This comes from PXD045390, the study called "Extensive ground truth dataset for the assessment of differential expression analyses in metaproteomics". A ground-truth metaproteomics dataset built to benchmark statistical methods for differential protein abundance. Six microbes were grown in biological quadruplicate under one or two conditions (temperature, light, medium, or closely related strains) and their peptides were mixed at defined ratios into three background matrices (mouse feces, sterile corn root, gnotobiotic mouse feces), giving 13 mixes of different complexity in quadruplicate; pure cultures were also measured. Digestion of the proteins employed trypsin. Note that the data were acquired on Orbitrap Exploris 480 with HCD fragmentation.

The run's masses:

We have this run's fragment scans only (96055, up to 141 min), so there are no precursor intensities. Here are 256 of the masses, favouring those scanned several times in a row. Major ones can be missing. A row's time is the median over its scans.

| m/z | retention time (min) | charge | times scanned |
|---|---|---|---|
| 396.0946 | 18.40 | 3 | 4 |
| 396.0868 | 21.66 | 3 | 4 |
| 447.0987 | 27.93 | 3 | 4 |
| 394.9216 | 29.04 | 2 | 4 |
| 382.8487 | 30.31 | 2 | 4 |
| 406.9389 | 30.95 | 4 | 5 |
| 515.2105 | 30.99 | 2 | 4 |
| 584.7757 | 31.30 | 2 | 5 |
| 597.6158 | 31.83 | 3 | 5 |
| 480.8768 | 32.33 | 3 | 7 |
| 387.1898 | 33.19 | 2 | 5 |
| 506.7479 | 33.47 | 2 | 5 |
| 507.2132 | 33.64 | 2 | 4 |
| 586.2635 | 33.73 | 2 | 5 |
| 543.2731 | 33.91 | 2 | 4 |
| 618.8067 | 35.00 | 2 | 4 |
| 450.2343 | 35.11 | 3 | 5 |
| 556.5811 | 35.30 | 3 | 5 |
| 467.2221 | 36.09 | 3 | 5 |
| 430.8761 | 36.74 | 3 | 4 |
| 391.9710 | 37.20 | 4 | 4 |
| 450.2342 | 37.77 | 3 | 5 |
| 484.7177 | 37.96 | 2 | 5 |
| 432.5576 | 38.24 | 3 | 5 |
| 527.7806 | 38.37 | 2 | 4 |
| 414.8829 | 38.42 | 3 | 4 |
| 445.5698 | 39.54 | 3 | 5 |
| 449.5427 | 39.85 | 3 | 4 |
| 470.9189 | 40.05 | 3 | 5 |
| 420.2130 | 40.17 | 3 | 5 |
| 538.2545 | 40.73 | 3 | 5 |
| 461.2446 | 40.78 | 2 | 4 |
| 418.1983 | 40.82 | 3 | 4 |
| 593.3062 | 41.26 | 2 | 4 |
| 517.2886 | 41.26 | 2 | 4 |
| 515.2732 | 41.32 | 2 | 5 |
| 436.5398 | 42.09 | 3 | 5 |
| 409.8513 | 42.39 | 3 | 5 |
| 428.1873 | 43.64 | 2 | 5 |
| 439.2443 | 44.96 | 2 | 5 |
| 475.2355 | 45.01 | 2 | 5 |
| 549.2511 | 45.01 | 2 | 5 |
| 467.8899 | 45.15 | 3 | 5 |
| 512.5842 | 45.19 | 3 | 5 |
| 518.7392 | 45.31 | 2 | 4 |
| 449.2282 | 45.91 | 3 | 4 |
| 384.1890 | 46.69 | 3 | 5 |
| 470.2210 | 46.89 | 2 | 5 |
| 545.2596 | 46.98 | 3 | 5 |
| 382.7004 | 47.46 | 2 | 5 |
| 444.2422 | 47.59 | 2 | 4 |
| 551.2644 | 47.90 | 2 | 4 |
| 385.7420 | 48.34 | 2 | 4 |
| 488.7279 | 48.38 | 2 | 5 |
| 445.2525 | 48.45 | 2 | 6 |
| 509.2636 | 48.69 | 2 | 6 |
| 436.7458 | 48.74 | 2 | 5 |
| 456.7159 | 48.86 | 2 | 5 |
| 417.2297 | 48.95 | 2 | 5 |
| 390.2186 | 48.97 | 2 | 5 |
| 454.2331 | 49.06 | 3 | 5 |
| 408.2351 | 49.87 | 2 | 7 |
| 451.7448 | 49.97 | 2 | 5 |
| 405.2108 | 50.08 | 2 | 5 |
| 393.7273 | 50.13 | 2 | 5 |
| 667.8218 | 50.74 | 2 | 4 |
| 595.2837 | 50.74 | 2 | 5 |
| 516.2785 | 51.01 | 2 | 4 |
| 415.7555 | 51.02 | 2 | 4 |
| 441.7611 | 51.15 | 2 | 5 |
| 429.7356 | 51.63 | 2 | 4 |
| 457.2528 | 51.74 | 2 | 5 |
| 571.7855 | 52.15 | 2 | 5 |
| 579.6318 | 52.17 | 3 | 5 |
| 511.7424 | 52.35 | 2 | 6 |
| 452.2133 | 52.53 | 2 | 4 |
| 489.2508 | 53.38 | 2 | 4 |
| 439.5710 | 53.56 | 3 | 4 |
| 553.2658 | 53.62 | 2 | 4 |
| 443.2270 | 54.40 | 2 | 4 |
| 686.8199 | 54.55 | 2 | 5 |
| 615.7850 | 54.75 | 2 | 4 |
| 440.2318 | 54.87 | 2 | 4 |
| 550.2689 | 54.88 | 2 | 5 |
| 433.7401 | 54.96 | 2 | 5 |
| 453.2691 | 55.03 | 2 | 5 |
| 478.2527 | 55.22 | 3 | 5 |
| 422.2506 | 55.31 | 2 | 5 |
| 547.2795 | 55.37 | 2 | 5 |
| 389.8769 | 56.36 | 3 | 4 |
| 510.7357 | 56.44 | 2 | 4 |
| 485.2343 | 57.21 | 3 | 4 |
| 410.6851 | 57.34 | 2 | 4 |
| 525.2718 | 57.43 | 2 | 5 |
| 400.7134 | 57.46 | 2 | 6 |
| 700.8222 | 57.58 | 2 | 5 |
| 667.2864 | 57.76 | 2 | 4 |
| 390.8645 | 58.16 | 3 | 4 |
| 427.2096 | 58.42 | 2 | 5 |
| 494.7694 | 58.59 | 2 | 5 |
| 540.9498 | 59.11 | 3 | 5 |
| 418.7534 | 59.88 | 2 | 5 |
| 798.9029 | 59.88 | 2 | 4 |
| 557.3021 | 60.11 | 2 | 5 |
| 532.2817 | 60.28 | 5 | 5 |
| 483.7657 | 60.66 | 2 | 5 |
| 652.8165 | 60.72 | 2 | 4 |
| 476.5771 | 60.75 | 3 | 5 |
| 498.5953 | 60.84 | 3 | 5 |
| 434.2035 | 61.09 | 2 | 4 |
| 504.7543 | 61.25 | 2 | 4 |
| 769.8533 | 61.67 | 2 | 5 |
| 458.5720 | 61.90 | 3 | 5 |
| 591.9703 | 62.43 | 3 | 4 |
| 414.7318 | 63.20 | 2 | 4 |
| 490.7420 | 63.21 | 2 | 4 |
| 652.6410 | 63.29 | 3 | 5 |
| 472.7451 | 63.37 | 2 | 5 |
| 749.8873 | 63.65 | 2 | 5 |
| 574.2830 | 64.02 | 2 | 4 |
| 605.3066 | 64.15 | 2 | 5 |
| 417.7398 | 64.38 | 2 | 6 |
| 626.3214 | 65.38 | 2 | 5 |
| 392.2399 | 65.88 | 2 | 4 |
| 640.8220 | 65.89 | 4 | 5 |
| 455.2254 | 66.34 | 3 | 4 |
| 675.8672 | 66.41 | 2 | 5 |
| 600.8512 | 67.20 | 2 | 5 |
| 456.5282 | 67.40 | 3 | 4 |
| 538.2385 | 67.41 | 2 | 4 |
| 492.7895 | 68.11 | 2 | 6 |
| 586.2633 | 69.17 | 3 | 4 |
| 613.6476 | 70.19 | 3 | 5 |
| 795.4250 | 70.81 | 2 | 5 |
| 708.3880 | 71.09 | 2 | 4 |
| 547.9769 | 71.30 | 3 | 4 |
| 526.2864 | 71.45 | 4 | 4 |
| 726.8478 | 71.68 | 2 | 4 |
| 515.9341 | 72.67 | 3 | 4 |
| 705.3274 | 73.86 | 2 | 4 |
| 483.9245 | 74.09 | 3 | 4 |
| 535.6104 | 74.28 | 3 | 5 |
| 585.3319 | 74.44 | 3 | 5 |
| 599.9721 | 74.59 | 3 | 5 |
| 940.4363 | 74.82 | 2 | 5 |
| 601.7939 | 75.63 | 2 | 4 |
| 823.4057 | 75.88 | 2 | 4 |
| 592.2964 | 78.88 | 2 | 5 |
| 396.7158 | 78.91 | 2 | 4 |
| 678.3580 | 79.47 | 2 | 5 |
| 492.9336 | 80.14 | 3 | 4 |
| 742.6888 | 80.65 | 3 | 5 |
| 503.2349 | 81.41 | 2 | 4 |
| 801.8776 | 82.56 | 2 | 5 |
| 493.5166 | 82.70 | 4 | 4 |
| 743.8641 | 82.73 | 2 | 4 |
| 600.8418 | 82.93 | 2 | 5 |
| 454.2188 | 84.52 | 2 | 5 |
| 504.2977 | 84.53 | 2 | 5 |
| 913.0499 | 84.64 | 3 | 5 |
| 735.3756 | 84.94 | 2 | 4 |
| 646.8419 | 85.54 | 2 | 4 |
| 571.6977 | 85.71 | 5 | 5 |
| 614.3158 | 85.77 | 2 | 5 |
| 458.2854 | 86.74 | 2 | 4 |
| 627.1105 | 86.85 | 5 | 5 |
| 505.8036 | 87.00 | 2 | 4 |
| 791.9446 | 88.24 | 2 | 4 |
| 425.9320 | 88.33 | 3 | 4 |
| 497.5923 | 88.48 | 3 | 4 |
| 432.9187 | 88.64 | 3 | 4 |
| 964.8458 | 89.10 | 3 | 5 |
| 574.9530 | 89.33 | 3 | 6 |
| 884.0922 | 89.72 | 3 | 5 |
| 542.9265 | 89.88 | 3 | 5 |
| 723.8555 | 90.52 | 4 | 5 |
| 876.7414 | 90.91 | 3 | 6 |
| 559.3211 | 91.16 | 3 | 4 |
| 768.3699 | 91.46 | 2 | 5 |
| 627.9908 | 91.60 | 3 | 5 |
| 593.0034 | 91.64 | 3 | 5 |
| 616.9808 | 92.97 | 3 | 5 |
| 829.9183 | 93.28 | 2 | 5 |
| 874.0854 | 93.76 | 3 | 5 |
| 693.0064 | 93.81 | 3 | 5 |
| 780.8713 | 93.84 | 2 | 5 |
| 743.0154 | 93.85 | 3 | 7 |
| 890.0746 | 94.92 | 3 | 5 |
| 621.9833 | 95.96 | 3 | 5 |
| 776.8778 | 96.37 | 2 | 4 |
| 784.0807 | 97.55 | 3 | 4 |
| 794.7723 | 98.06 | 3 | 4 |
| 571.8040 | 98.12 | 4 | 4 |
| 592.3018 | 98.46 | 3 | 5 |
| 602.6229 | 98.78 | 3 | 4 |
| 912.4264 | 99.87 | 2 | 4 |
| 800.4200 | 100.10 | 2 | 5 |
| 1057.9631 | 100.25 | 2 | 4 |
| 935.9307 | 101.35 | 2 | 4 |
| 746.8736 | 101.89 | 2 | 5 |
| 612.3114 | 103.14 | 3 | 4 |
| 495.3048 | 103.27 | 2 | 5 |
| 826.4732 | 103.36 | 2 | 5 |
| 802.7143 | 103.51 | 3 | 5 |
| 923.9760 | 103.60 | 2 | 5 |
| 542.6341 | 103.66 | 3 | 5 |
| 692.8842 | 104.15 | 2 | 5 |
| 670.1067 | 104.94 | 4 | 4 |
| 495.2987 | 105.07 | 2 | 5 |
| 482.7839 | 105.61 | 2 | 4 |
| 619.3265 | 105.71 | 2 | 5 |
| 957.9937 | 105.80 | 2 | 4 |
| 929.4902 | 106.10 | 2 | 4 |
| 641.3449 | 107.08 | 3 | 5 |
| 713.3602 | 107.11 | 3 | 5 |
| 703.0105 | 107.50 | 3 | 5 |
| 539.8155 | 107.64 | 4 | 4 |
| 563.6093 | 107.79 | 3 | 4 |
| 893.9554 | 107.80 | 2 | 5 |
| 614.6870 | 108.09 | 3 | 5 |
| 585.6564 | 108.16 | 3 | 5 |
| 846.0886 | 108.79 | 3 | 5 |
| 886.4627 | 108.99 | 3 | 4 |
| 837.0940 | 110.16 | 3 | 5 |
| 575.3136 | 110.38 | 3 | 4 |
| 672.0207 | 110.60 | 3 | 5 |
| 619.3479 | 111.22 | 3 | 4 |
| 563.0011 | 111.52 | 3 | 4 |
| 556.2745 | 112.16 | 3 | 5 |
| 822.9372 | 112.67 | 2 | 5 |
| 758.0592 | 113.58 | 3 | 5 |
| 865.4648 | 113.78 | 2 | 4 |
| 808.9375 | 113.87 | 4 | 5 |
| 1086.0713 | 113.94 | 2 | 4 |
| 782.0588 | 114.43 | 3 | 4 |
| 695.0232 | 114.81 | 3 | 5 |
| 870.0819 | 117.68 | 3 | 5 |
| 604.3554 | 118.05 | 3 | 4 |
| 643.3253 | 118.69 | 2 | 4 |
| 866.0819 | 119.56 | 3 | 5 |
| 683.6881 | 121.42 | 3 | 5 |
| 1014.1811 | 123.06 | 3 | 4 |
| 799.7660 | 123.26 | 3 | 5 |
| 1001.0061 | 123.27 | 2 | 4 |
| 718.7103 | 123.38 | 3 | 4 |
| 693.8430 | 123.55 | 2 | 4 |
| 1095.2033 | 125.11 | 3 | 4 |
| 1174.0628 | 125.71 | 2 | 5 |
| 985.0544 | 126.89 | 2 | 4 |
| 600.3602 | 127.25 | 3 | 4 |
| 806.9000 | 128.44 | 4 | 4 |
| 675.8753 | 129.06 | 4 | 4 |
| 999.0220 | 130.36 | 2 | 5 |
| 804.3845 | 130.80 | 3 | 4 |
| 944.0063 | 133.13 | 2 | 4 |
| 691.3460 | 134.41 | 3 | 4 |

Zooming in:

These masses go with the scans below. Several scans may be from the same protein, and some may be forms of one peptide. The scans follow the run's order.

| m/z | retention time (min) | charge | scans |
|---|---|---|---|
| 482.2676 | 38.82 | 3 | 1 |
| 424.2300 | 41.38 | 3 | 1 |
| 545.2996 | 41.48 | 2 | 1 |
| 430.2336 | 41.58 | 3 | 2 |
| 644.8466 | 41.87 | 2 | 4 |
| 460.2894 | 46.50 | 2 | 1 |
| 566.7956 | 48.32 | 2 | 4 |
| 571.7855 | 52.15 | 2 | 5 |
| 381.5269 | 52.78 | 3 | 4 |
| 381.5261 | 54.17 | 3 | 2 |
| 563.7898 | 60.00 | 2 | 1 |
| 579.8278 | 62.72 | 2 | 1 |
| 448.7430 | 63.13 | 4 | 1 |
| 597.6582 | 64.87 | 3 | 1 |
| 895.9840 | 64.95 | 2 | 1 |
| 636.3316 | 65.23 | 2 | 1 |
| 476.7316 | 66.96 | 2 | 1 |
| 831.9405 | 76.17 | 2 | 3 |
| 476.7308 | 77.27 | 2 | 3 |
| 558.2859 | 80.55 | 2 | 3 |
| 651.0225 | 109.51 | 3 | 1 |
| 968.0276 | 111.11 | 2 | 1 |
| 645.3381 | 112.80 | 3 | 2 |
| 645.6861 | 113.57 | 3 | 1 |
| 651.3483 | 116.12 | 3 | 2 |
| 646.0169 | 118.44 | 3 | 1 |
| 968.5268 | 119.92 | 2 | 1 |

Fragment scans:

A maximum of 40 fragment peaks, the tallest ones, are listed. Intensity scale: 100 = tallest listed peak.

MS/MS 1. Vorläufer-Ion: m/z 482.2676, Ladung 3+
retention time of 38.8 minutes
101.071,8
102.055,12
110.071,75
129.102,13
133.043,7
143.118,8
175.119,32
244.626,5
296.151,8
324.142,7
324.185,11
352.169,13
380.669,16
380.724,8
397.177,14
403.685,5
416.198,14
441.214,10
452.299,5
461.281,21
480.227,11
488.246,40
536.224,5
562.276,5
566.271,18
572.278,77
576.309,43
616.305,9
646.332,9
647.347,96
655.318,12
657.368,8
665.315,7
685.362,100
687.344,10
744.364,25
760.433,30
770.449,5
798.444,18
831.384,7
Best hit: RQASEIIADSAKR (0.99)
Peaks accounted for:
101.071 → imm(Q)
102.055 → imm(E)
175.119 → y1
461.281 → y4
572.278 → b5
576.309 → y5
647.347 → y6
657.368 → a6
685.362 → b6
760.433 → y7
770.449 → a7
798.444 → b7
Probably mixed in: HWIEHGAQPTDR, 3+, precursor 482.90. Ions: b2 324.142, y4 488.246, b4 566.271, y5 616.305, y6 687.344, y7 744.364, b7 831.384

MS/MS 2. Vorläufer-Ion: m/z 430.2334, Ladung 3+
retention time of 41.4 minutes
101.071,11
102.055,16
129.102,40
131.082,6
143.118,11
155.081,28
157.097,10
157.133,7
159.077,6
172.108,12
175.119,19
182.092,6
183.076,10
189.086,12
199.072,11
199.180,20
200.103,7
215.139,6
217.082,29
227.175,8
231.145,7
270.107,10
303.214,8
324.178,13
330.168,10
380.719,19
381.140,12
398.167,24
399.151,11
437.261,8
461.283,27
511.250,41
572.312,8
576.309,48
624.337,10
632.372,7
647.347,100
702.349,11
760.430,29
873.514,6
Compared with scan 1, this peptide measures about 156.10 Da lighter. The peaks in common include scan 1's y1, y4, y5, y6 and y7.
Best hit: QASEIIADSAKR (0.99)
Peaks accounted for:
101.071 → a1
102.055 → imm(E)
131.082 → internal AS-CO
159.077 → internal AS
172.108 → a2
175.119 → y1
182.092 → b2-H2O
183.076 → b2-NH3
189.086 → internal SE-CO
199.072 → internal SE-H2O
199.180 → internal II-CO
200.103 → b2
217.082 → internal SE
227.175 → internal II
231.145 → y4(2+)
270.107 → b3-NH3
303.214 → y2
324.178 → y6(2+)
330.168 → internal SEI
380.719 → y7(2+)
398.167 → b4-H2O
399.151 → b4-NH3
437.261 → y8(2+)
461.283 → y4
511.250 → b5-H2O
576.309 → y5
624.337 → b6-H2O
647.347 → y6
760.430 → y7
873.514 → y8

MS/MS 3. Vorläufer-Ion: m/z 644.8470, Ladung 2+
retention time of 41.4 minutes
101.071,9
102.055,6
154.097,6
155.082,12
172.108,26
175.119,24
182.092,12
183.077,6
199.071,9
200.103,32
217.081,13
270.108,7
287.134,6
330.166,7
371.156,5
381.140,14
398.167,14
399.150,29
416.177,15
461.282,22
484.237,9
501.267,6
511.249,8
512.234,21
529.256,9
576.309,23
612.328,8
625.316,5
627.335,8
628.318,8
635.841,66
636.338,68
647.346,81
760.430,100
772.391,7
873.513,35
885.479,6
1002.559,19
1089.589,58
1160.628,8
The same neutral mass as scan 2, in a different charge state and at about the same time. Shared peaks include scan 2's b2, y1, y4, y5, y6, y7 and y8.
Best hit: QASEIIADSAKR (0.99)
Peaks accounted for:
101.071 → a1
102.055 → imm(E)
172.108 → a2
175.119 → y1
182.092 → b2-H2O
183.077 → b2-NH3
199.071 → internal SE-H2O
200.103 → b2
217.081 → internal SE
270.108 → b3-NH3
287.134 → b3
330.166 → internal SEI
398.167 → b4-H2O
399.150 → b4-NH3
416.177 → b4
461.282 → y4
501.267 → a5
511.249 → b5-H2O
512.234 → b5-NH3
529.256 → b5
576.309 → y5
625.316 → b6-NH3
635.841 → precursor-H2O(2+)
636.338 → precursor-NH3(2+)
647.346 → y6
760.430 → y7
873.513 → y8
1002.559 → y9
1089.589 → y10
1160.628 → y11

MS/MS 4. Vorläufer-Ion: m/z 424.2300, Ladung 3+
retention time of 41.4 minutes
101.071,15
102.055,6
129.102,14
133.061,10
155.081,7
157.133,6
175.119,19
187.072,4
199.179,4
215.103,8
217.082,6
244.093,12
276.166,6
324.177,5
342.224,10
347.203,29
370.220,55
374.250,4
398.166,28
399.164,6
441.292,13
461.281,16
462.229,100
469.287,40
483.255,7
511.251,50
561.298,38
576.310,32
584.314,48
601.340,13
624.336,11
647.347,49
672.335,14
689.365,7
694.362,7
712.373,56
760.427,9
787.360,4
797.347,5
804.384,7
Relative to scan 2, the neutral mass is about 18.01 Da lighter. Recurring here: that scan's y1, y4, y5, y6, y6(2+) and y7.
Best hit: QAS[-18.0106]EIIADSAKR (0.50) or QASE[-18.0106]IIADSAKR (0.30) or something else (0.20)
Same sequence; the site is what is uncertain.
Peaks accounted for (top candidate):
101.071 → a1
102.055 → imm(E)
175.119 → y1
324.177 → y6(2+)
374.250 → y3
398.166 → b4
461.281 → y4
483.255 → a5
511.251 → b5
576.310 → y5
624.336 → b6
647.347 → y6
760.427 → y7

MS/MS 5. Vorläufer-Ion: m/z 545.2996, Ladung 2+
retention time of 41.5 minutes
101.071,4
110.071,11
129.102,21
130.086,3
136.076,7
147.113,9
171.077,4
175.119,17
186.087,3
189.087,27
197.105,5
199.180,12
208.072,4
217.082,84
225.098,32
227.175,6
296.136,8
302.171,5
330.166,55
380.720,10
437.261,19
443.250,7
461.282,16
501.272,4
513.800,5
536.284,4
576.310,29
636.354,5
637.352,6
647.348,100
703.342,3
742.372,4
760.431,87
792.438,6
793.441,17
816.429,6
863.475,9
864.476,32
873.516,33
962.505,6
Against scan 2, this peptide measures about 199.09 Da lighter. Recurring here: that scan's y1, y4, y5, y6, y7, y7(2+), y8 and y8(2+).
Best hit: SEIIADSAKR (0.99)
Peaks accounted for:
175.119 → y1
189.087 → a2
199.180 → internal II-CO
217.082 → b2
227.175 → internal II
302.171 → a3
330.166 → b3
380.720 → y7(2+)
437.261 → y8(2+)
443.250 → b4
461.282 → y4
576.310 → y5
647.348 → y6
760.431 → y7
873.516 → y8

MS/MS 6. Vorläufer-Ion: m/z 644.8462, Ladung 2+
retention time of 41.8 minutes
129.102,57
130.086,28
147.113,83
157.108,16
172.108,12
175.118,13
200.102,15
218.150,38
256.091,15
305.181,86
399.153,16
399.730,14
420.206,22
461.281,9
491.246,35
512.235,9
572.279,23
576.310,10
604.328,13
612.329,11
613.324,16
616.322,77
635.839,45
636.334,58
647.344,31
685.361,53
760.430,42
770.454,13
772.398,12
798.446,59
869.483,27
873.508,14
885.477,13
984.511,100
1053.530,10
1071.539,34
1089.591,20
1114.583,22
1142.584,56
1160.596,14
Compared with scan 1, the neutral mass is about 156.10 Da lighter. Shared peaks include that scan's b5, b6 and b7. Moved by the same mass: that scan's y4 to 305.181 (y3 here), y5 to 420.206 (y4 here), y6 to 491.246 (y5 here), y7 to 604.328 (y6 here).
Best hit: RQASEIIADSAK (0.99)
Peaks accounted for:
129.102 → y1-H2O
130.086 → y1-NH3
147.113 → y1
172.108 → internal QA-CO
200.102 → internal QA
218.150 → y2
305.181 → y3
399.730 → b7(2+)
420.206 → y4
491.246 → y5
572.279 → b5
604.328 → y6
635.839 → precursor-H2O(2+)
636.334 → precursor-NH3(2+)
685.361 → b6
770.454 → a7
798.446 → b7
869.483 → b8
984.511 → b9
1053.530 → b10-H2O
1071.539 → b10
1114.583 → y11-H2O
1142.584 → b11

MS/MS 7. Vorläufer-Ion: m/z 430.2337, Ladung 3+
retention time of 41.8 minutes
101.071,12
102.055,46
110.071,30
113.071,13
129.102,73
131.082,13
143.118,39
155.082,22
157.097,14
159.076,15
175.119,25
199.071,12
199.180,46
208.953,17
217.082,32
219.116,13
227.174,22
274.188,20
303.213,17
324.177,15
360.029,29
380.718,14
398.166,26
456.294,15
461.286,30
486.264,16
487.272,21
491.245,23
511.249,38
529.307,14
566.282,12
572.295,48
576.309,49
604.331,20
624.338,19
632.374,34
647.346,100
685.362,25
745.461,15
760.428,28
The same neutral mass as scan 3, at another charge and at about the same time. Recurring here: that scan's y1, y4, y5, y6 and y7.
Best hit: QASEIIADSAKR (0.99)
Peaks accounted for:
101.071 → a1
102.055 → imm(E)
175.119 → y1
303.213 → y2
324.177 → y6(2+)
380.718 → y7(2+)
398.166 → b4-H2O
461.286 → y4
511.249 → b5-H2O
576.309 → y5
624.338 → b6-H2O
647.346 → y6
760.428 → y7

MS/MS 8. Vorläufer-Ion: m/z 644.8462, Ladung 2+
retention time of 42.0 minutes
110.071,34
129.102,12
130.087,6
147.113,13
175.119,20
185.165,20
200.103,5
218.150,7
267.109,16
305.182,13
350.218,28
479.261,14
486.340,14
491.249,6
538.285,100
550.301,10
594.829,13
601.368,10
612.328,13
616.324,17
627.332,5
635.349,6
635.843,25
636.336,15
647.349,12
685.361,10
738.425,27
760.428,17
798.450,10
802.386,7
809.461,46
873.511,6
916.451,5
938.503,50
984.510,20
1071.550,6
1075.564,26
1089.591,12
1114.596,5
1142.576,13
The same precursor as scan 6 and at about the same time. Recurring here: scan 6's b7, b9, b10, b11, y1, y2, y3 and y5.
Best hit: RQASEIIADSAK (0.90)
Peaks accounted for:
129.102 → y1-H2O
130.087 → y1-NH3
147.113 → y1
218.150 → y2
305.182 → y3
491.249 → y5
635.843 → precursor-H2O(2+)
636.336 → precursor-NH3(2+)
685.361 → b6
798.450 → b7
916.451 → y9-NH3
984.510 → b9
1071.550 → b10
1142.576 → b11

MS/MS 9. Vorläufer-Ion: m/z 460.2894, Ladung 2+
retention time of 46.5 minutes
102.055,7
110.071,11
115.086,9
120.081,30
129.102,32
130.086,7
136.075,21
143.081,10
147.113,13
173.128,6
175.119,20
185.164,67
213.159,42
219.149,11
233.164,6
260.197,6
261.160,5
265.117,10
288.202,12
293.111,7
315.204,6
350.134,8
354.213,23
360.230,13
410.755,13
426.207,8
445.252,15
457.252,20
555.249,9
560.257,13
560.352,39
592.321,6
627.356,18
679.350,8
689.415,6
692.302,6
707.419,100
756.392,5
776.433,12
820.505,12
Best hit: VLFVGTKR (0.60) or something else (0.40)
Peaks accounted for:
120.081 → imm(F)
175.119 → y1
185.164 → a2
213.159 → b2
233.164 → internal LF-CO
261.160 → internal LF
354.213 → y6(2+)
360.230 → b3
410.755 → y7(2+)
560.352 → y5
689.415 → y6-H2O
707.419 → y6
820.505 → y7
Probably mixed in: RGPDEM[+15.9949]SFGNVR, 3+, precursor 460.88. Ions: b4 426.207, y4 445.252, b5 555.249, y5 592.321, y6 679.350

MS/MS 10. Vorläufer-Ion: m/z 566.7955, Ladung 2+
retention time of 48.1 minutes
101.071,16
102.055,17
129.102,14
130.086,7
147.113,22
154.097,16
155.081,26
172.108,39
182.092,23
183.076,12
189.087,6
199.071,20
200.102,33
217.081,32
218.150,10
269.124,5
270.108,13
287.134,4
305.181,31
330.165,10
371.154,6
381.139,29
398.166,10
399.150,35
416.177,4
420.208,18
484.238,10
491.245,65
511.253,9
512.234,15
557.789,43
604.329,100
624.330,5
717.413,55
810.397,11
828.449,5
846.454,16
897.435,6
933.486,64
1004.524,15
Against scan 6, this peptide measures about 156.10 Da lighter. The peaks in common include scan 6's y1, y2, y3, y4, y5 and y6. Moved by the same mass: scan 6's b5 to 416.177 (b4 here).
Best hit: QASEIIADSAK (0.99)
Peaks accounted for:
101.071 → a1
102.055 → imm(E)
129.102 → y1-H2O
130.086 → y1-NH3
147.113 → y1
172.108 → a2
182.092 → b2-H2O
183.076 → b2-NH3
189.087 → internal SE-CO
199.071 → internal SE-H2O
200.102 → b2
217.081 → internal SE
218.150 → y2
269.124 → b3-H2O
270.108 → b3-NH3
287.134 → b3
305.181 → y3
330.165 → internal SEI
398.166 → b4-H2O
399.150 → b4-NH3
416.177 → b4
420.208 → y4
491.245 → y5
511.253 → b5-H2O
512.234 → b5-NH3
557.789 → precursor-H2O(2+)
604.329 → y6
624.330 → b6-H2O
717.413 → y7
810.397 → b8-H2O
828.449 → y8-H2O
846.454 → y8
897.435 → b9-H2O
933.486 → y9
1004.524 → y10

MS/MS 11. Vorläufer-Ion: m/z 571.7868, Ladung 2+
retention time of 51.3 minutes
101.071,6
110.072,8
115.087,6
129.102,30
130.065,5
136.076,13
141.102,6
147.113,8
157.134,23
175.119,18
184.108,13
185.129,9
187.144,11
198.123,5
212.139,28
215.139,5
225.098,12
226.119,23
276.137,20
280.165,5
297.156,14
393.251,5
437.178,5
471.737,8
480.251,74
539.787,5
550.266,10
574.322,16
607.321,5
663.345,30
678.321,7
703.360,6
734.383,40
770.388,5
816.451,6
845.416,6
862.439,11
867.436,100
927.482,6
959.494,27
Best hit: M[+15.9949]KPYIFGDR (0.99)
Peaks accounted for:
136.076 → imm(Y)
175.119 → y1
212.139 → b2-CH4SO
276.137 → b2
539.787 → precursor-CH4SO(2+)
607.321 → y5
770.388 → y6
867.436 → y7

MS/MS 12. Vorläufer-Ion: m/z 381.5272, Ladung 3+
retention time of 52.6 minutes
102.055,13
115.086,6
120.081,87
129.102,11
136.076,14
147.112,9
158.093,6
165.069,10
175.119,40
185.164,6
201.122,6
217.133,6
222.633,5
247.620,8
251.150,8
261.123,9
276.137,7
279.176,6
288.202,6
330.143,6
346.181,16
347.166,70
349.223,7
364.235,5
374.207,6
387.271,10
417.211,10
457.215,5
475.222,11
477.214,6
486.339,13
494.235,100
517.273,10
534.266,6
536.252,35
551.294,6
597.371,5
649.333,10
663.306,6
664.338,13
Best hit: M[+15.9949]KPYIFGDR (0.99)
Peaks accounted for:
120.081 → imm(F)
136.076 → imm(Y)
158.093 → y1-NH3
175.119 → y1
247.620 → y4(2+)
261.123 → internal PY
276.137 → b2
330.143 → y3-NH3
347.166 → y3
374.207 → internal PYI
494.235 → y4
536.252 → b4
649.333 → b5

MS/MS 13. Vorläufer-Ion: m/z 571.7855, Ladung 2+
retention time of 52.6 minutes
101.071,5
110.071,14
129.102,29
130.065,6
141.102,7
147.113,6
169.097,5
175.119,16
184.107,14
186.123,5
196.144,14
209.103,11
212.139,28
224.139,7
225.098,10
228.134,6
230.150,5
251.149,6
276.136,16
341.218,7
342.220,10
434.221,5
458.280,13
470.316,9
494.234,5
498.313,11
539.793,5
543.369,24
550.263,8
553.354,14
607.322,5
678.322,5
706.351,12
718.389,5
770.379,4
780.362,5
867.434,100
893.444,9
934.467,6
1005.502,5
Same precursor as scan 11. The peaks in common include that scan's b2, y1, y5, y6 and y7.
Best hit: M[+15.9949]KPYIFGDR (0.99)
Peaks accounted for:
175.119 → y1
212.139 → b2-CH4SO
276.136 → b2
434.221 → y7(2+)
494.234 → y4
607.322 → y5
770.379 → y6
867.434 → y7

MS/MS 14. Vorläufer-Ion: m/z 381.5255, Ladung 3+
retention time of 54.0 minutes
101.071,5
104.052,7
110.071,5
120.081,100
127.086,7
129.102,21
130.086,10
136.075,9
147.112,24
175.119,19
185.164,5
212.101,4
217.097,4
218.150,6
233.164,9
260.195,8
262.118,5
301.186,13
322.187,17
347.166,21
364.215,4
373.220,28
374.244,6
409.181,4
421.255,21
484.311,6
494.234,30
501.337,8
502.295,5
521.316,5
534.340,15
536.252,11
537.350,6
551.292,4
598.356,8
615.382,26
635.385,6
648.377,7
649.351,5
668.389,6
Same precursor as scan 12. The peaks in common include scan 12's b4, y1, y3 and y4.
Best hit: M[+15.9949]KPYIFGDR (0.98)
Peaks accounted for:
104.052 → imm(M)
120.081 → imm(F)
136.075 → imm(Y)
175.119 → y1
347.166 → y3
494.234 → y4
536.252 → b4

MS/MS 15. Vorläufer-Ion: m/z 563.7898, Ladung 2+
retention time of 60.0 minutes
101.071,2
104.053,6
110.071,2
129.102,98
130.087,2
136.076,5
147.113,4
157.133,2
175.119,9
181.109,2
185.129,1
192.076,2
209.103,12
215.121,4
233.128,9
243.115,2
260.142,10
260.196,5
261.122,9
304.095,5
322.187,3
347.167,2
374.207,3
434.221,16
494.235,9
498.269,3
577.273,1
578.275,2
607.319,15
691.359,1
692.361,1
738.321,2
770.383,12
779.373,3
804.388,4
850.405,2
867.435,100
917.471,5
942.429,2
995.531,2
Against scan 14, the neutral mass is about 15.99 Da lighter. Shared peaks include that scan's y1, y3 and y4.
Best hit: MKPYIFGDR (0.99)
Peaks accounted for:
104.053 → imm(M)
136.076 → imm(Y)
175.119 → y1
233.128 → internal PY-CO
243.115 → b2-NH3
260.142 → b2
261.122 → internal PY
347.167 → y3
374.207 → internal PYI
434.221 → y7(2+)
494.235 → y4
498.269 → y8(2+)
607.319 → y5
770.383 → y6
850.405 → y7-NH3
867.435 → y7
995.531 → y8

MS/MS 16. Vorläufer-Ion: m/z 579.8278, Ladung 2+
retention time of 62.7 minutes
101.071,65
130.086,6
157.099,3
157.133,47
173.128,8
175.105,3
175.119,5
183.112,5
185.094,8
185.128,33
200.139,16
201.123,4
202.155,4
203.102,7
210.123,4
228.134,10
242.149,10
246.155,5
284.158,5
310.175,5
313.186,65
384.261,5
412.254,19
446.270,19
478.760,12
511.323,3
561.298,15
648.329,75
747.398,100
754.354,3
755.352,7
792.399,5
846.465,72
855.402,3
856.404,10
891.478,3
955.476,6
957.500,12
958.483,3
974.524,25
Best hit: ALQVVSDTVAR (0.99)
Peaks accounted for:
101.071 → imm(Q)
157.133 → a2
173.128 → internal TV-CO
175.119 → y1
183.112 → internal TV-H2O
185.128 → b2
200.139 → internal QV-CO
201.123 → internal TV
228.134 → internal QV
242.149 → internal LQ
246.155 → y2
313.186 → b3
384.261 → a4
412.254 → b4
446.270 → y4
478.760 → y9-H2O(2+)
511.323 → b5
561.298 → y5
648.329 → y6
747.398 → y7
846.465 → y8
957.500 → y9-NH3
974.524 → y9

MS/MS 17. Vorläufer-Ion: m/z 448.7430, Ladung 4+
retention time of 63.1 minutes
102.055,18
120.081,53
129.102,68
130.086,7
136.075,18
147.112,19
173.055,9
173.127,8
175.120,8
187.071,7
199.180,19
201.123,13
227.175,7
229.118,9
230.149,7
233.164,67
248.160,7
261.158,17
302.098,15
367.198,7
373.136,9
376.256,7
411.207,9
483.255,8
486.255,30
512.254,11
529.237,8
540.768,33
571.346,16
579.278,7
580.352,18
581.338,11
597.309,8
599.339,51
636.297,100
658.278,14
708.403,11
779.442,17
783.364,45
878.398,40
Best hit: KLDEILN[+0.9840]GEAQGFTKK (0.90)
Peaks accounted for:
102.055 → imm(E)
120.081 → imm(F)
129.102 → y1-H2O
130.086 → y1-NH3
147.112 → y1
302.098 → internal N[+0.9840]GE
373.136 → internal N[+0.9840]GEA
376.256 → y3
483.255 → y9(2+)
486.255 → b4
540.768 → y10(2+)
571.346 → a5
597.309 → y11(2+)
599.339 → b5
708.403 → y6
779.442 → y7

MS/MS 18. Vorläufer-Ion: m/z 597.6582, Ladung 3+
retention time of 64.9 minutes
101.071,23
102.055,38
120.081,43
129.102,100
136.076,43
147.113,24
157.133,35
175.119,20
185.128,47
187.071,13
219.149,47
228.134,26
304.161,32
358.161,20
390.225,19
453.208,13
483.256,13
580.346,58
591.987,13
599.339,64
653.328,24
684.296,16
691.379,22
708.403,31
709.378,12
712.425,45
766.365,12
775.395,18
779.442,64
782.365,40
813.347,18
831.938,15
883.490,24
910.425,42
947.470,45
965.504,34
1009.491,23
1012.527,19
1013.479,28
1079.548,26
Compared with scan 17, the neutral mass is about 0.99 Da lighter. The peaks in common include that scan's b5, y1, y6, y7 and y9(2+).
Best hit: KLDEILNGEAQGFTKK (0.99)
Peaks accounted for:
101.071 → imm(Q)
102.055 → imm(E)
120.081 → imm(F)
129.102 → y1-H2O
147.113 → y1
187.071 → internal GE
228.134 → internal LN
358.161 → internal LDE
390.225 → y7(2+)
483.256 → y9(2+)
580.346 → y5
591.987 → precursor-NH3(3+)
599.339 → b5
691.379 → y6-NH3
708.403 → y6
712.425 → b6
775.395 → y14(2+)
779.442 → y7
831.938 → y15(2+)
883.490 → b8
965.504 → y9
1012.527 → b9
1079.548 → y10

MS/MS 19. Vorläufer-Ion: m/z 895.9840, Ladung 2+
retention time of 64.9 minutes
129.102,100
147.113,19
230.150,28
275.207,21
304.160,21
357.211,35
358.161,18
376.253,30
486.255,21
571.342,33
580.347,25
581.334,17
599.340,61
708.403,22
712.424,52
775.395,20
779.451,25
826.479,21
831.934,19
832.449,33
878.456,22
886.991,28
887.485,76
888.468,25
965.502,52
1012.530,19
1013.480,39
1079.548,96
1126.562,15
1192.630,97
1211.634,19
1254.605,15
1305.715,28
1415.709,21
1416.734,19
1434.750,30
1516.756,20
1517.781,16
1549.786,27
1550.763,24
The same neutral mass as scan 18, at another charge and at about the same time. Shared peaks include that scan's y1, y5, y6, y7, y9, y10, y14(2+) and y15(2+).
Best hit: KLDEILNGEAQGFTKK (0.99)
Peaks accounted for:
129.102 → y1-H2O
147.113 → y1
230.150 → internal TK
275.207 → y2
357.211 → b3
358.161 → internal LDE
376.253 → y3
486.255 → b4
571.342 → a5
580.347 → y5
581.334 → b5-H2O
599.340 → b5
708.403 → y6
712.424 → b6
775.395 → y14(2+)
779.451 → y7
831.934 → y15(2+)
886.991 → precursor-H2O(2+)
965.502 → y9
1012.530 → b9
1079.548 → y10
1192.630 → y11
1211.634 → b11
1305.715 → y12
1415.709 → b13
1416.734 → y13-H2O
1434.750 → y13
1516.756 → b14
1549.786 → y14

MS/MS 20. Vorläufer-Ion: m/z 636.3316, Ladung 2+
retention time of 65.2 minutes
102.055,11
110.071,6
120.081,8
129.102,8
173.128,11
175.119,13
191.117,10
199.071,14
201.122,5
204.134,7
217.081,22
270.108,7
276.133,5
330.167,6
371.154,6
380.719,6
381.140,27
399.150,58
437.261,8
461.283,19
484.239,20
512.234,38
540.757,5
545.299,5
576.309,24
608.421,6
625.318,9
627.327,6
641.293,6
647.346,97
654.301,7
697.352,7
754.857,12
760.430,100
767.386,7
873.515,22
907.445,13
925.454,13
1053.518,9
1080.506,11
Against scan 2, this peptide measures about 17.03 Da lighter. Shared peaks include scan 2's y1, y4, y5, y6, y7, y7(2+), y8 and y8(2+).
Best hit: [-17.0265]-QASEIIADSAKR (0.99)
Peaks accounted for:
102.055 → imm(E)
175.119 → y1
199.071 → internal SE-H2O
217.081 → internal SE
270.108 → b3
330.167 → internal SEI
371.154 → a4
380.719 → y7(2+)
381.140 → b4-H2O
399.150 → b4
437.261 → y8(2+)
461.283 → y4
484.239 → a5
512.234 → b5
545.299 → y10(2+)
576.309 → y5
625.318 → b6
627.327 → precursor-H2O(2+)
647.346 → y6
760.430 → y7
873.515 → y8
Probably mixed in: LVHGSC[+57.0215]LASIGAVSNPDHANINDGK, 4+, precursor 637.32. Ions: y2 204.134, b6 654.301, b7 767.386, b9 925.454, y10 1080.506

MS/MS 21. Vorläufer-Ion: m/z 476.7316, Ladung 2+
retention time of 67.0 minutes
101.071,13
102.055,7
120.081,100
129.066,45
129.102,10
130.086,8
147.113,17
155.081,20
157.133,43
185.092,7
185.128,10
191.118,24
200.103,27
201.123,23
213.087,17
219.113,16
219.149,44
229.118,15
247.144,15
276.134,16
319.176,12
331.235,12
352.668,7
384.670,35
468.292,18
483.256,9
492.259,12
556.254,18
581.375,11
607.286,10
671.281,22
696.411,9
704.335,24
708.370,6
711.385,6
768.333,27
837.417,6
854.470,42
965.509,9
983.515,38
Best hit: ALPDFSM[+15.9949]R (0.90)
Peaks accounted for:
120.081 → imm(F)
157.133 → a2
185.128 → b2
384.670 → y6(2+)
492.259 → y4-CH4SO
556.254 → y4
607.286 → y5-CH4SO
671.281 → y5
704.335 → y6-CH4SO
768.333 → y6
Probably mixed in: AGAFVEGTDIHALK, 3+, precursor 476.92. Ions: b2 129.066, y1 147.113, b3 200.103, y3 331.235, y4 468.292, y5 581.375, y8 854.470, y9 983.515

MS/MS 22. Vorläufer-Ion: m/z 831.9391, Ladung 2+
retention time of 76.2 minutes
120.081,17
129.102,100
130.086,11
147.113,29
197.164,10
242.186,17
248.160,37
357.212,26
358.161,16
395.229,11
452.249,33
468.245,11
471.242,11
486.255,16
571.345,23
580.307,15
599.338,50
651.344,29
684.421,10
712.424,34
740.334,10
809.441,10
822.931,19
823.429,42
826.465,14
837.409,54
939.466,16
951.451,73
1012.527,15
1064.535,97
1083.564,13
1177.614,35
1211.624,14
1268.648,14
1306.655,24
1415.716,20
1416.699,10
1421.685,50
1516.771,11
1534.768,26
Compared with scan 18, this peptide measures about 128.09 Da lighter. The peaks in common include scan 18's b5, b6, b9 and y1. Moved by the same mass: that scan's y5 to 452.249 (y4 here), y6 to 580.307 (y5 here), y7 to 651.344 (y6 here), y9 to 837.409 (y8 here), y10 to 951.451 (y9 here).
Best hit: KLDEILNGEAQGFTK (0.99)
Peaks accounted for:
120.081 → imm(F)
129.102 → y1-H2O
130.086 → y1-NH3
147.113 → y1
242.186 → b2
248.160 → y2
357.212 → b3
358.161 → internal LDE
395.229 → y3
452.249 → y4
468.245 → b4-H2O
471.242 → internal LDEI
486.255 → b4
571.345 → a5
580.307 → y5
599.338 → b5
651.344 → y6
712.424 → b6
809.441 → b7-NH3
822.931 → precursor-H2O(2+)
823.429 → precursor-NH3(2+)
826.465 → b7
837.409 → y8
951.451 → y9
1012.527 → b9
1064.535 → y10
1083.564 → b10
1177.614 → y11
1211.624 → b11
1268.648 → b12
1306.655 → y12
1415.716 → b13
1421.685 → y13
1516.771 → b14
1534.768 → y14

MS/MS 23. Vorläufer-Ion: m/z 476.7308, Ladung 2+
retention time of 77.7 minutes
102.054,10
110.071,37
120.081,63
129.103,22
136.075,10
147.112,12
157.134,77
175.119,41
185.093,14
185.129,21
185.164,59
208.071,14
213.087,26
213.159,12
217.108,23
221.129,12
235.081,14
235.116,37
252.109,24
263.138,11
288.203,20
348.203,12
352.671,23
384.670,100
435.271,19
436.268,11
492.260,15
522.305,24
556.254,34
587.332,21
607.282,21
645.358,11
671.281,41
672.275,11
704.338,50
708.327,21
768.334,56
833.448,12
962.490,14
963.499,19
The same precursor as scan 21, but 11 min later. Recurring here: scan 21's b2, y4, y5, y6 and y6(2+).
Best hit: ALPDFSM[+15.9949]R (0.98)
Peaks accounted for:
120.081 → imm(F)
157.134 → a2
175.119 → y1
185.093 → internal PD-CO
185.129 → b2
213.087 → internal PD
352.671 → y6-CH4SO(2+)
384.670 → y6(2+)
556.254 → y4
607.282 → y5-CH4SO
671.281 → y5
704.338 → y6-CH4SO
768.334 → y6

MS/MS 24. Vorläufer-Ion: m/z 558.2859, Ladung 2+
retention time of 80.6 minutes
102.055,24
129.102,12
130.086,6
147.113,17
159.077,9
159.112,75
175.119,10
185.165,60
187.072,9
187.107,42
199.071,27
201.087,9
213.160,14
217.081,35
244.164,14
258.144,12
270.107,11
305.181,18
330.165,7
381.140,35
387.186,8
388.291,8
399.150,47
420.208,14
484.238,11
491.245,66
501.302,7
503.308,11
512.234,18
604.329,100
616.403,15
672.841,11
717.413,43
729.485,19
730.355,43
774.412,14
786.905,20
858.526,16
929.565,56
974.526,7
Relative to scan 10, this peptide measures about 17.02 Da lighter. Recurring here: scan 10's y1, y3, y4, y5, y6 and y7. Moved by the same mass: scan 10's b3 to 270.107, b4 to 399.150.
Best hit: [-17.0265]-QASEIIADSAK (0.99)
Peaks accounted for:
102.055 → imm(E)
129.102 → y1-H2O
130.086 → y1-NH3
147.113 → y1
270.107 → b3
305.181 → y3
330.165 → internal SEI
381.140 → b4-H2O
387.186 → internal IADS
399.150 → b4
420.208 → y4
484.238 → a5
491.245 → y5
512.234 → b5
604.329 → y6
717.413 → y7

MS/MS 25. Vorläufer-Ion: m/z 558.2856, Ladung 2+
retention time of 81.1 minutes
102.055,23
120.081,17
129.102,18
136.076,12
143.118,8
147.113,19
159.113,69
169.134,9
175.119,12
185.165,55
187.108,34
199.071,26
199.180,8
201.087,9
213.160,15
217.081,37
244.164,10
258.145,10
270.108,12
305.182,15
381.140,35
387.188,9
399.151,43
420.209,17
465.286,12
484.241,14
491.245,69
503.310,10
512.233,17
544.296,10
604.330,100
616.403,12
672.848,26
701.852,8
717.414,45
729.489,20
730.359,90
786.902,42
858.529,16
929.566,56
The same precursor as scan 24. The peaks in common include that scan's b4, b5, y1, y3, y4, y5, y6 and y7.
Best hit: [-17.0265]-QASEIIADSAK (0.99)
Peaks accounted for:
102.055 → imm(E)
129.102 → y1-H2O
147.113 → y1
270.108 → b3
305.182 → y3
381.140 → b4-H2O
387.188 → internal IADS
399.151 → b4
420.209 → y4
484.241 → a5
491.245 → y5
512.233 → b5
604.330 → y6
717.414 → y7

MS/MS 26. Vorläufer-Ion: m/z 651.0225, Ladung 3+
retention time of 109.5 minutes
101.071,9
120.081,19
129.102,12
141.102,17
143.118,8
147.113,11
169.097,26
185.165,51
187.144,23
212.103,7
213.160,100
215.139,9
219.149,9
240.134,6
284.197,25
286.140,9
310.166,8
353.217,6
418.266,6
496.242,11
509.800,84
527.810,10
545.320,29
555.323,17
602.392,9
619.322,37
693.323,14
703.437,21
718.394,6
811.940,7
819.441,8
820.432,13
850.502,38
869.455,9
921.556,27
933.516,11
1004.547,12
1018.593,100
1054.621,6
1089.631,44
Best hit: NNIHIIDLAQTVPM[+15.9949]LSR (0.90)
Peaks accounted for:
101.071 → imm(Q)
310.166 → y5(2+)
555.323 → y5-CH4SO
619.322 → y5
718.394 → y6
819.441 → y7
820.432 → b7
933.516 → b8
1004.547 → b9
Probably mixed in: VLAPAFTAITGIK, 2+, precursor 651.39. Ions: y1 147.113, b2 213.160, b3 284.197, y4 418.266, y6 602.392, y7 703.437, y8 850.502, y10 1018.593, y11 1089.631

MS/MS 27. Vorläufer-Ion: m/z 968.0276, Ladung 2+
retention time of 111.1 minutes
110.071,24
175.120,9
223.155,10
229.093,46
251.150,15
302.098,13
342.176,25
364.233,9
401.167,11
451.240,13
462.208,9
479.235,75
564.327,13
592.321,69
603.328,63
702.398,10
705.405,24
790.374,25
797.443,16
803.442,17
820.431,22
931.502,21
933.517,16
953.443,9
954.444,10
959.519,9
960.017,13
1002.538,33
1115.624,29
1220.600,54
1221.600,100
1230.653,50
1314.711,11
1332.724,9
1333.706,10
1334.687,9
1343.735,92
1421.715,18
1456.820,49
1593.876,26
Relative to scan 26, the neutral mass is about 16.01 Da lighter. Shared peaks include scan 26's b7 and b8. Shifted by that mass: scan 26's y5 to 603.328, y6 to 702.398, y7 to 803.442.
Best hit: NNIHIIDLAQTVPMLSR (0.99)
Peaks accounted for:
110.071 → imm(H)
175.120 → y1
223.155 → internal IH-CO
229.093 → b2
251.150 → internal IH
342.176 → b3
364.233 → internal IHI
451.240 → a4
462.208 → b4-NH3
479.235 → b4
564.327 → a5
592.321 → b5
603.328 → y5
702.398 → y6
705.405 → b6
797.443 → y14(2+)
803.442 → y7
820.431 → b7
931.502 → y8
933.517 → b8
959.519 → precursor-NH3(2+)
960.017 → precursor-NH3(2+)+i
1002.538 → y9
1115.624 → y10
1230.653 → y11
1314.711 → b12-H2O
1332.724 → b12
1343.735 → y12
1456.820 → y13
1593.876 → y14

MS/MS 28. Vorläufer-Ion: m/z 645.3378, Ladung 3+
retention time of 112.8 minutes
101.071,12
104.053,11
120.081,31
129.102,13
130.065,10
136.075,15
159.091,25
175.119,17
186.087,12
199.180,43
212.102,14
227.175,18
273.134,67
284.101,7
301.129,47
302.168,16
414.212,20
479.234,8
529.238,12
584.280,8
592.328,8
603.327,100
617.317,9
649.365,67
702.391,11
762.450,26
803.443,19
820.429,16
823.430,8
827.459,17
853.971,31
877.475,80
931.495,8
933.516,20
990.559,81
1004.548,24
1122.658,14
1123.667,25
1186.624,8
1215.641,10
Best hit: NNIHIIDLAQ[-17.0265]TVPM[+15.9949]LSR (0.25) or something else (0.75)
Peaks accounted for:
104.053 → imm(M)
175.119 → y1
479.234 → b4
592.328 → b5
820.429 → b7
933.516 → b8
1004.548 → b9

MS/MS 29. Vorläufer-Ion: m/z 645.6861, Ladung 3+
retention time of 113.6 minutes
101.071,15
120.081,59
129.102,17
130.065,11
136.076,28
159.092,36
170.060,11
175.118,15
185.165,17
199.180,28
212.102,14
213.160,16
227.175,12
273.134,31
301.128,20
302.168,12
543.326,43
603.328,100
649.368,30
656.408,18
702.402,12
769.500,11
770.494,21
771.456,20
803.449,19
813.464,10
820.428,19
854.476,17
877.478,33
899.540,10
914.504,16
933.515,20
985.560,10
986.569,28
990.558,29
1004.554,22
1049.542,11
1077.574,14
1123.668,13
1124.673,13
The same neutral mass as scan 27, in a different charge state, but 2 min later. Shared peaks include scan 27's b7, b8, y1, y5, y6 and y7.
Best hit: NNIHIIDLAQTVPMLSR (0.90)
Peaks accounted for:
101.071 → imm(Q)
175.118 → y1
302.168 → y5(2+)
603.328 → y5
702.402 → y6
803.449 → y7
820.428 → b7
933.515 → b8
1004.554 → b9

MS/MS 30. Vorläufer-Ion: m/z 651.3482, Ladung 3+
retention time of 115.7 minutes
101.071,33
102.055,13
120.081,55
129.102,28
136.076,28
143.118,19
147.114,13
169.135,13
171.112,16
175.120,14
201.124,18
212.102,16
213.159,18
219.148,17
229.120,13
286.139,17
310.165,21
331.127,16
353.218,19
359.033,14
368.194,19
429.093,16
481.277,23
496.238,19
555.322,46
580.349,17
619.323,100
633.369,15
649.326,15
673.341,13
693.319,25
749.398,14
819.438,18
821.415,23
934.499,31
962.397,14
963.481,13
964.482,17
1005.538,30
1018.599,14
Best hit: N[+0.9840]NIHIIDLAQTVPM[+15.9949]LSR (0.45) or NN[+0.9840]IHIIDLAQTVPM[+15.9949]LSR (0.30) or something else (0.25)
Same sequence; the site is what is uncertain.
Peaks accounted for (top candidate):
101.071 → imm(Q)
175.120 → y1
310.165 → y5(2+)
555.322 → y5-CH4SO
619.323 → y5
819.438 → y7
821.415 → b7
934.499 → b8
1005.538 → b9

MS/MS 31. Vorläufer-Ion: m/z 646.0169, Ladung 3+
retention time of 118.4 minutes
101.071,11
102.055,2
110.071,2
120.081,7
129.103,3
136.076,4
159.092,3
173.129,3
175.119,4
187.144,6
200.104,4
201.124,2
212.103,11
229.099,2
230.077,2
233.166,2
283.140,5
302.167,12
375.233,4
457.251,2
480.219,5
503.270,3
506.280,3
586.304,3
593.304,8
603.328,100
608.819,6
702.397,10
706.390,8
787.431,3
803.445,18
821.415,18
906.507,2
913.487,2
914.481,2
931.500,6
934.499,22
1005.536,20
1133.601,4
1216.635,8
Against scan 27, this peptide measures about 0.99 Da heavier. The peaks in common include that scan's y1, y5, y6, y7 and y8. Moved by the same mass: scan 27's b2 to 230.077, b4 to 480.219, b5 to 593.304, b6 to 706.390, b7 to 821.415.
Best hit: N[+0.9840]NIHIIDLAQTVPMLSR (0.80) or NN[+0.9840]IHIIDLAQTVPMLSR (0.20)
Same sequence; the site is what is uncertain.
Peaks accounted for (top candidate):
101.071 → imm(Q)
110.071 → imm(H)
173.129 → internal TV-CO
175.119 → y1
200.104 → internal AQ
201.124 → internal TV
229.099 → internal PM
230.077 → b2
302.167 → y5(2+)
375.233 → y3
457.251 → y8-H2O(2+)
480.219 → b4
503.270 → b9(2+)
506.280 → y4
586.304 → y5-NH3
593.304 → b5
603.328 → y5
608.819 → b11-H2O(2+)
702.397 → y6
706.390 → b6
803.445 → y7
821.415 → b7
906.507 → a8
913.487 → y8-H2O
914.481 → y8-NH3
931.500 → y8
934.499 → b8
1005.536 → b9
1133.601 → b10
1216.635 → b11-H2O

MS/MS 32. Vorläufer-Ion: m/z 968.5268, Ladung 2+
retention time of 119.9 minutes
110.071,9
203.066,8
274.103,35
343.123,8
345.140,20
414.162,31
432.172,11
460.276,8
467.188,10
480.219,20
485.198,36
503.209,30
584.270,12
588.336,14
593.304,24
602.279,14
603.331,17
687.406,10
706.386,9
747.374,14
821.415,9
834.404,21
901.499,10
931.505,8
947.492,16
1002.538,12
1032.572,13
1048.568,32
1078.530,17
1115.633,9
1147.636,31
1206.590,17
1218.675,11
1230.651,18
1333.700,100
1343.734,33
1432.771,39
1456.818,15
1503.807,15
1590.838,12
Best hit: NN[+0.9840]IHIIDLAQTVPMLSR (0.45) or N[+0.9840]NIHIIDLAQTVPMLSR (0.40)
Same sequence; the site is what is uncertain.
Peaks accounted for (top candidate):
110.071 → imm(H)
480.219 → b4
593.304 → b5
603.331 → y5
706.386 → b6
821.415 → b7
931.505 → y8
1002.538 → y9
1115.633 → y10
1230.651 → y11
1333.700 → b12
1343.734 → y12
1456.818 → y13

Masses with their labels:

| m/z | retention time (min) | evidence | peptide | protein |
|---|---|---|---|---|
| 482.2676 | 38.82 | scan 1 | RQASEIIADSAKR | rpsB |
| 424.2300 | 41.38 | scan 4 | QAS[-18.0106]EIIADSAKR (site uncertain) | rpsB |
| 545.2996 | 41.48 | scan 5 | SEIIADSAKR | rpsB |
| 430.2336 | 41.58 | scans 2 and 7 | QASEIIADSAKR | rpsB |
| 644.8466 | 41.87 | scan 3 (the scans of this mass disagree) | QASEIIADSAKR | rpsB |
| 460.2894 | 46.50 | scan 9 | VLFVGTKR (uncertain) | rpsB, if the peptide is right |
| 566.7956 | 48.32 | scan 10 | QASEIIADSAK | rpsB |
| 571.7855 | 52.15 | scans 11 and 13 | M[+15.9949]KPYIFGDR | rpsB |
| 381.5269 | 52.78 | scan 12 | M[+15.9949]KPYIFGDR | rpsB |
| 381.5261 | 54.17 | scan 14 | M[+15.9949]KPYIFGDR | rpsB |
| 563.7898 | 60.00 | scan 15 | MKPYIFGDR | rpsB |
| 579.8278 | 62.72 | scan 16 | ALQVVSDTVAR | rpsB |
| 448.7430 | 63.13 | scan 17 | KLDEILN[+0.9840]GEAQGFTKK | rpsB |
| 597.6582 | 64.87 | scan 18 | KLDEILNGEAQGFTKK | rpsB |
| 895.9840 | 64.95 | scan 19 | KLDEILNGEAQGFTKK | rpsB |
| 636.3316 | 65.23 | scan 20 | [-17.0265]-QASEIIADSAKR | rpsB |
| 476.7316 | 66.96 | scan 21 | ALPDFSM[+15.9949]R | rpsB |
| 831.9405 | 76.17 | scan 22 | KLDEILNGEAQGFTK | rpsB |
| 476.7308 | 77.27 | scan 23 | ALPDFSM[+15.9949]R | rpsB |
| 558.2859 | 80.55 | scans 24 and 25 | [-17.0265]-QASEIIADSAK | rpsB |
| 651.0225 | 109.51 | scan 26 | NNIHIIDLAQTVPM[+15.9949]LSR | rpsB |
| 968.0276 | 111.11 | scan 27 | NNIHIIDLAQTVPMLSR | rpsB |
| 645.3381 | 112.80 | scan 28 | NNIHIIDLAQ[-17.0265]TVPM[+15.9949]LSR (only a guess) | rpsB, if the peptide is right |
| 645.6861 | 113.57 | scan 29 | NNIHIIDLAQTVPMLSR | rpsB |
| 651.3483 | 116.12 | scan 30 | N[+0.9840]NIHIIDLAQTVPM[+15.9949]LSR (only a guess) | rpsB, if the peptide is right |
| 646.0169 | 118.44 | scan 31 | N[+0.9840]NIHIIDLAQTVPMLSR (site uncertain) | rpsB |
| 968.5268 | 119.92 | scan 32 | NN[+0.9840]IHIIDLAQTVPMLSR (site uncertain) | rpsB |

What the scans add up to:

- Scans 1, 2, 3, 4, 5, 6, 7, 8, 10, 11, 12, 13, 14, 15, 16, 17, 18, 19, 20, 21, 22, 23, 24, 25, 26, 27, 29, 31 and 32: 11 peptides of Small ribosomal subunit protein uS2 (rpsB, Q1MH54, Rhizobium johnstonii). These scans cover residues 2-9, 29-65, 76-88 and 118-133 of its 255 residues. Scans 9, 28 and 30 may belong here too.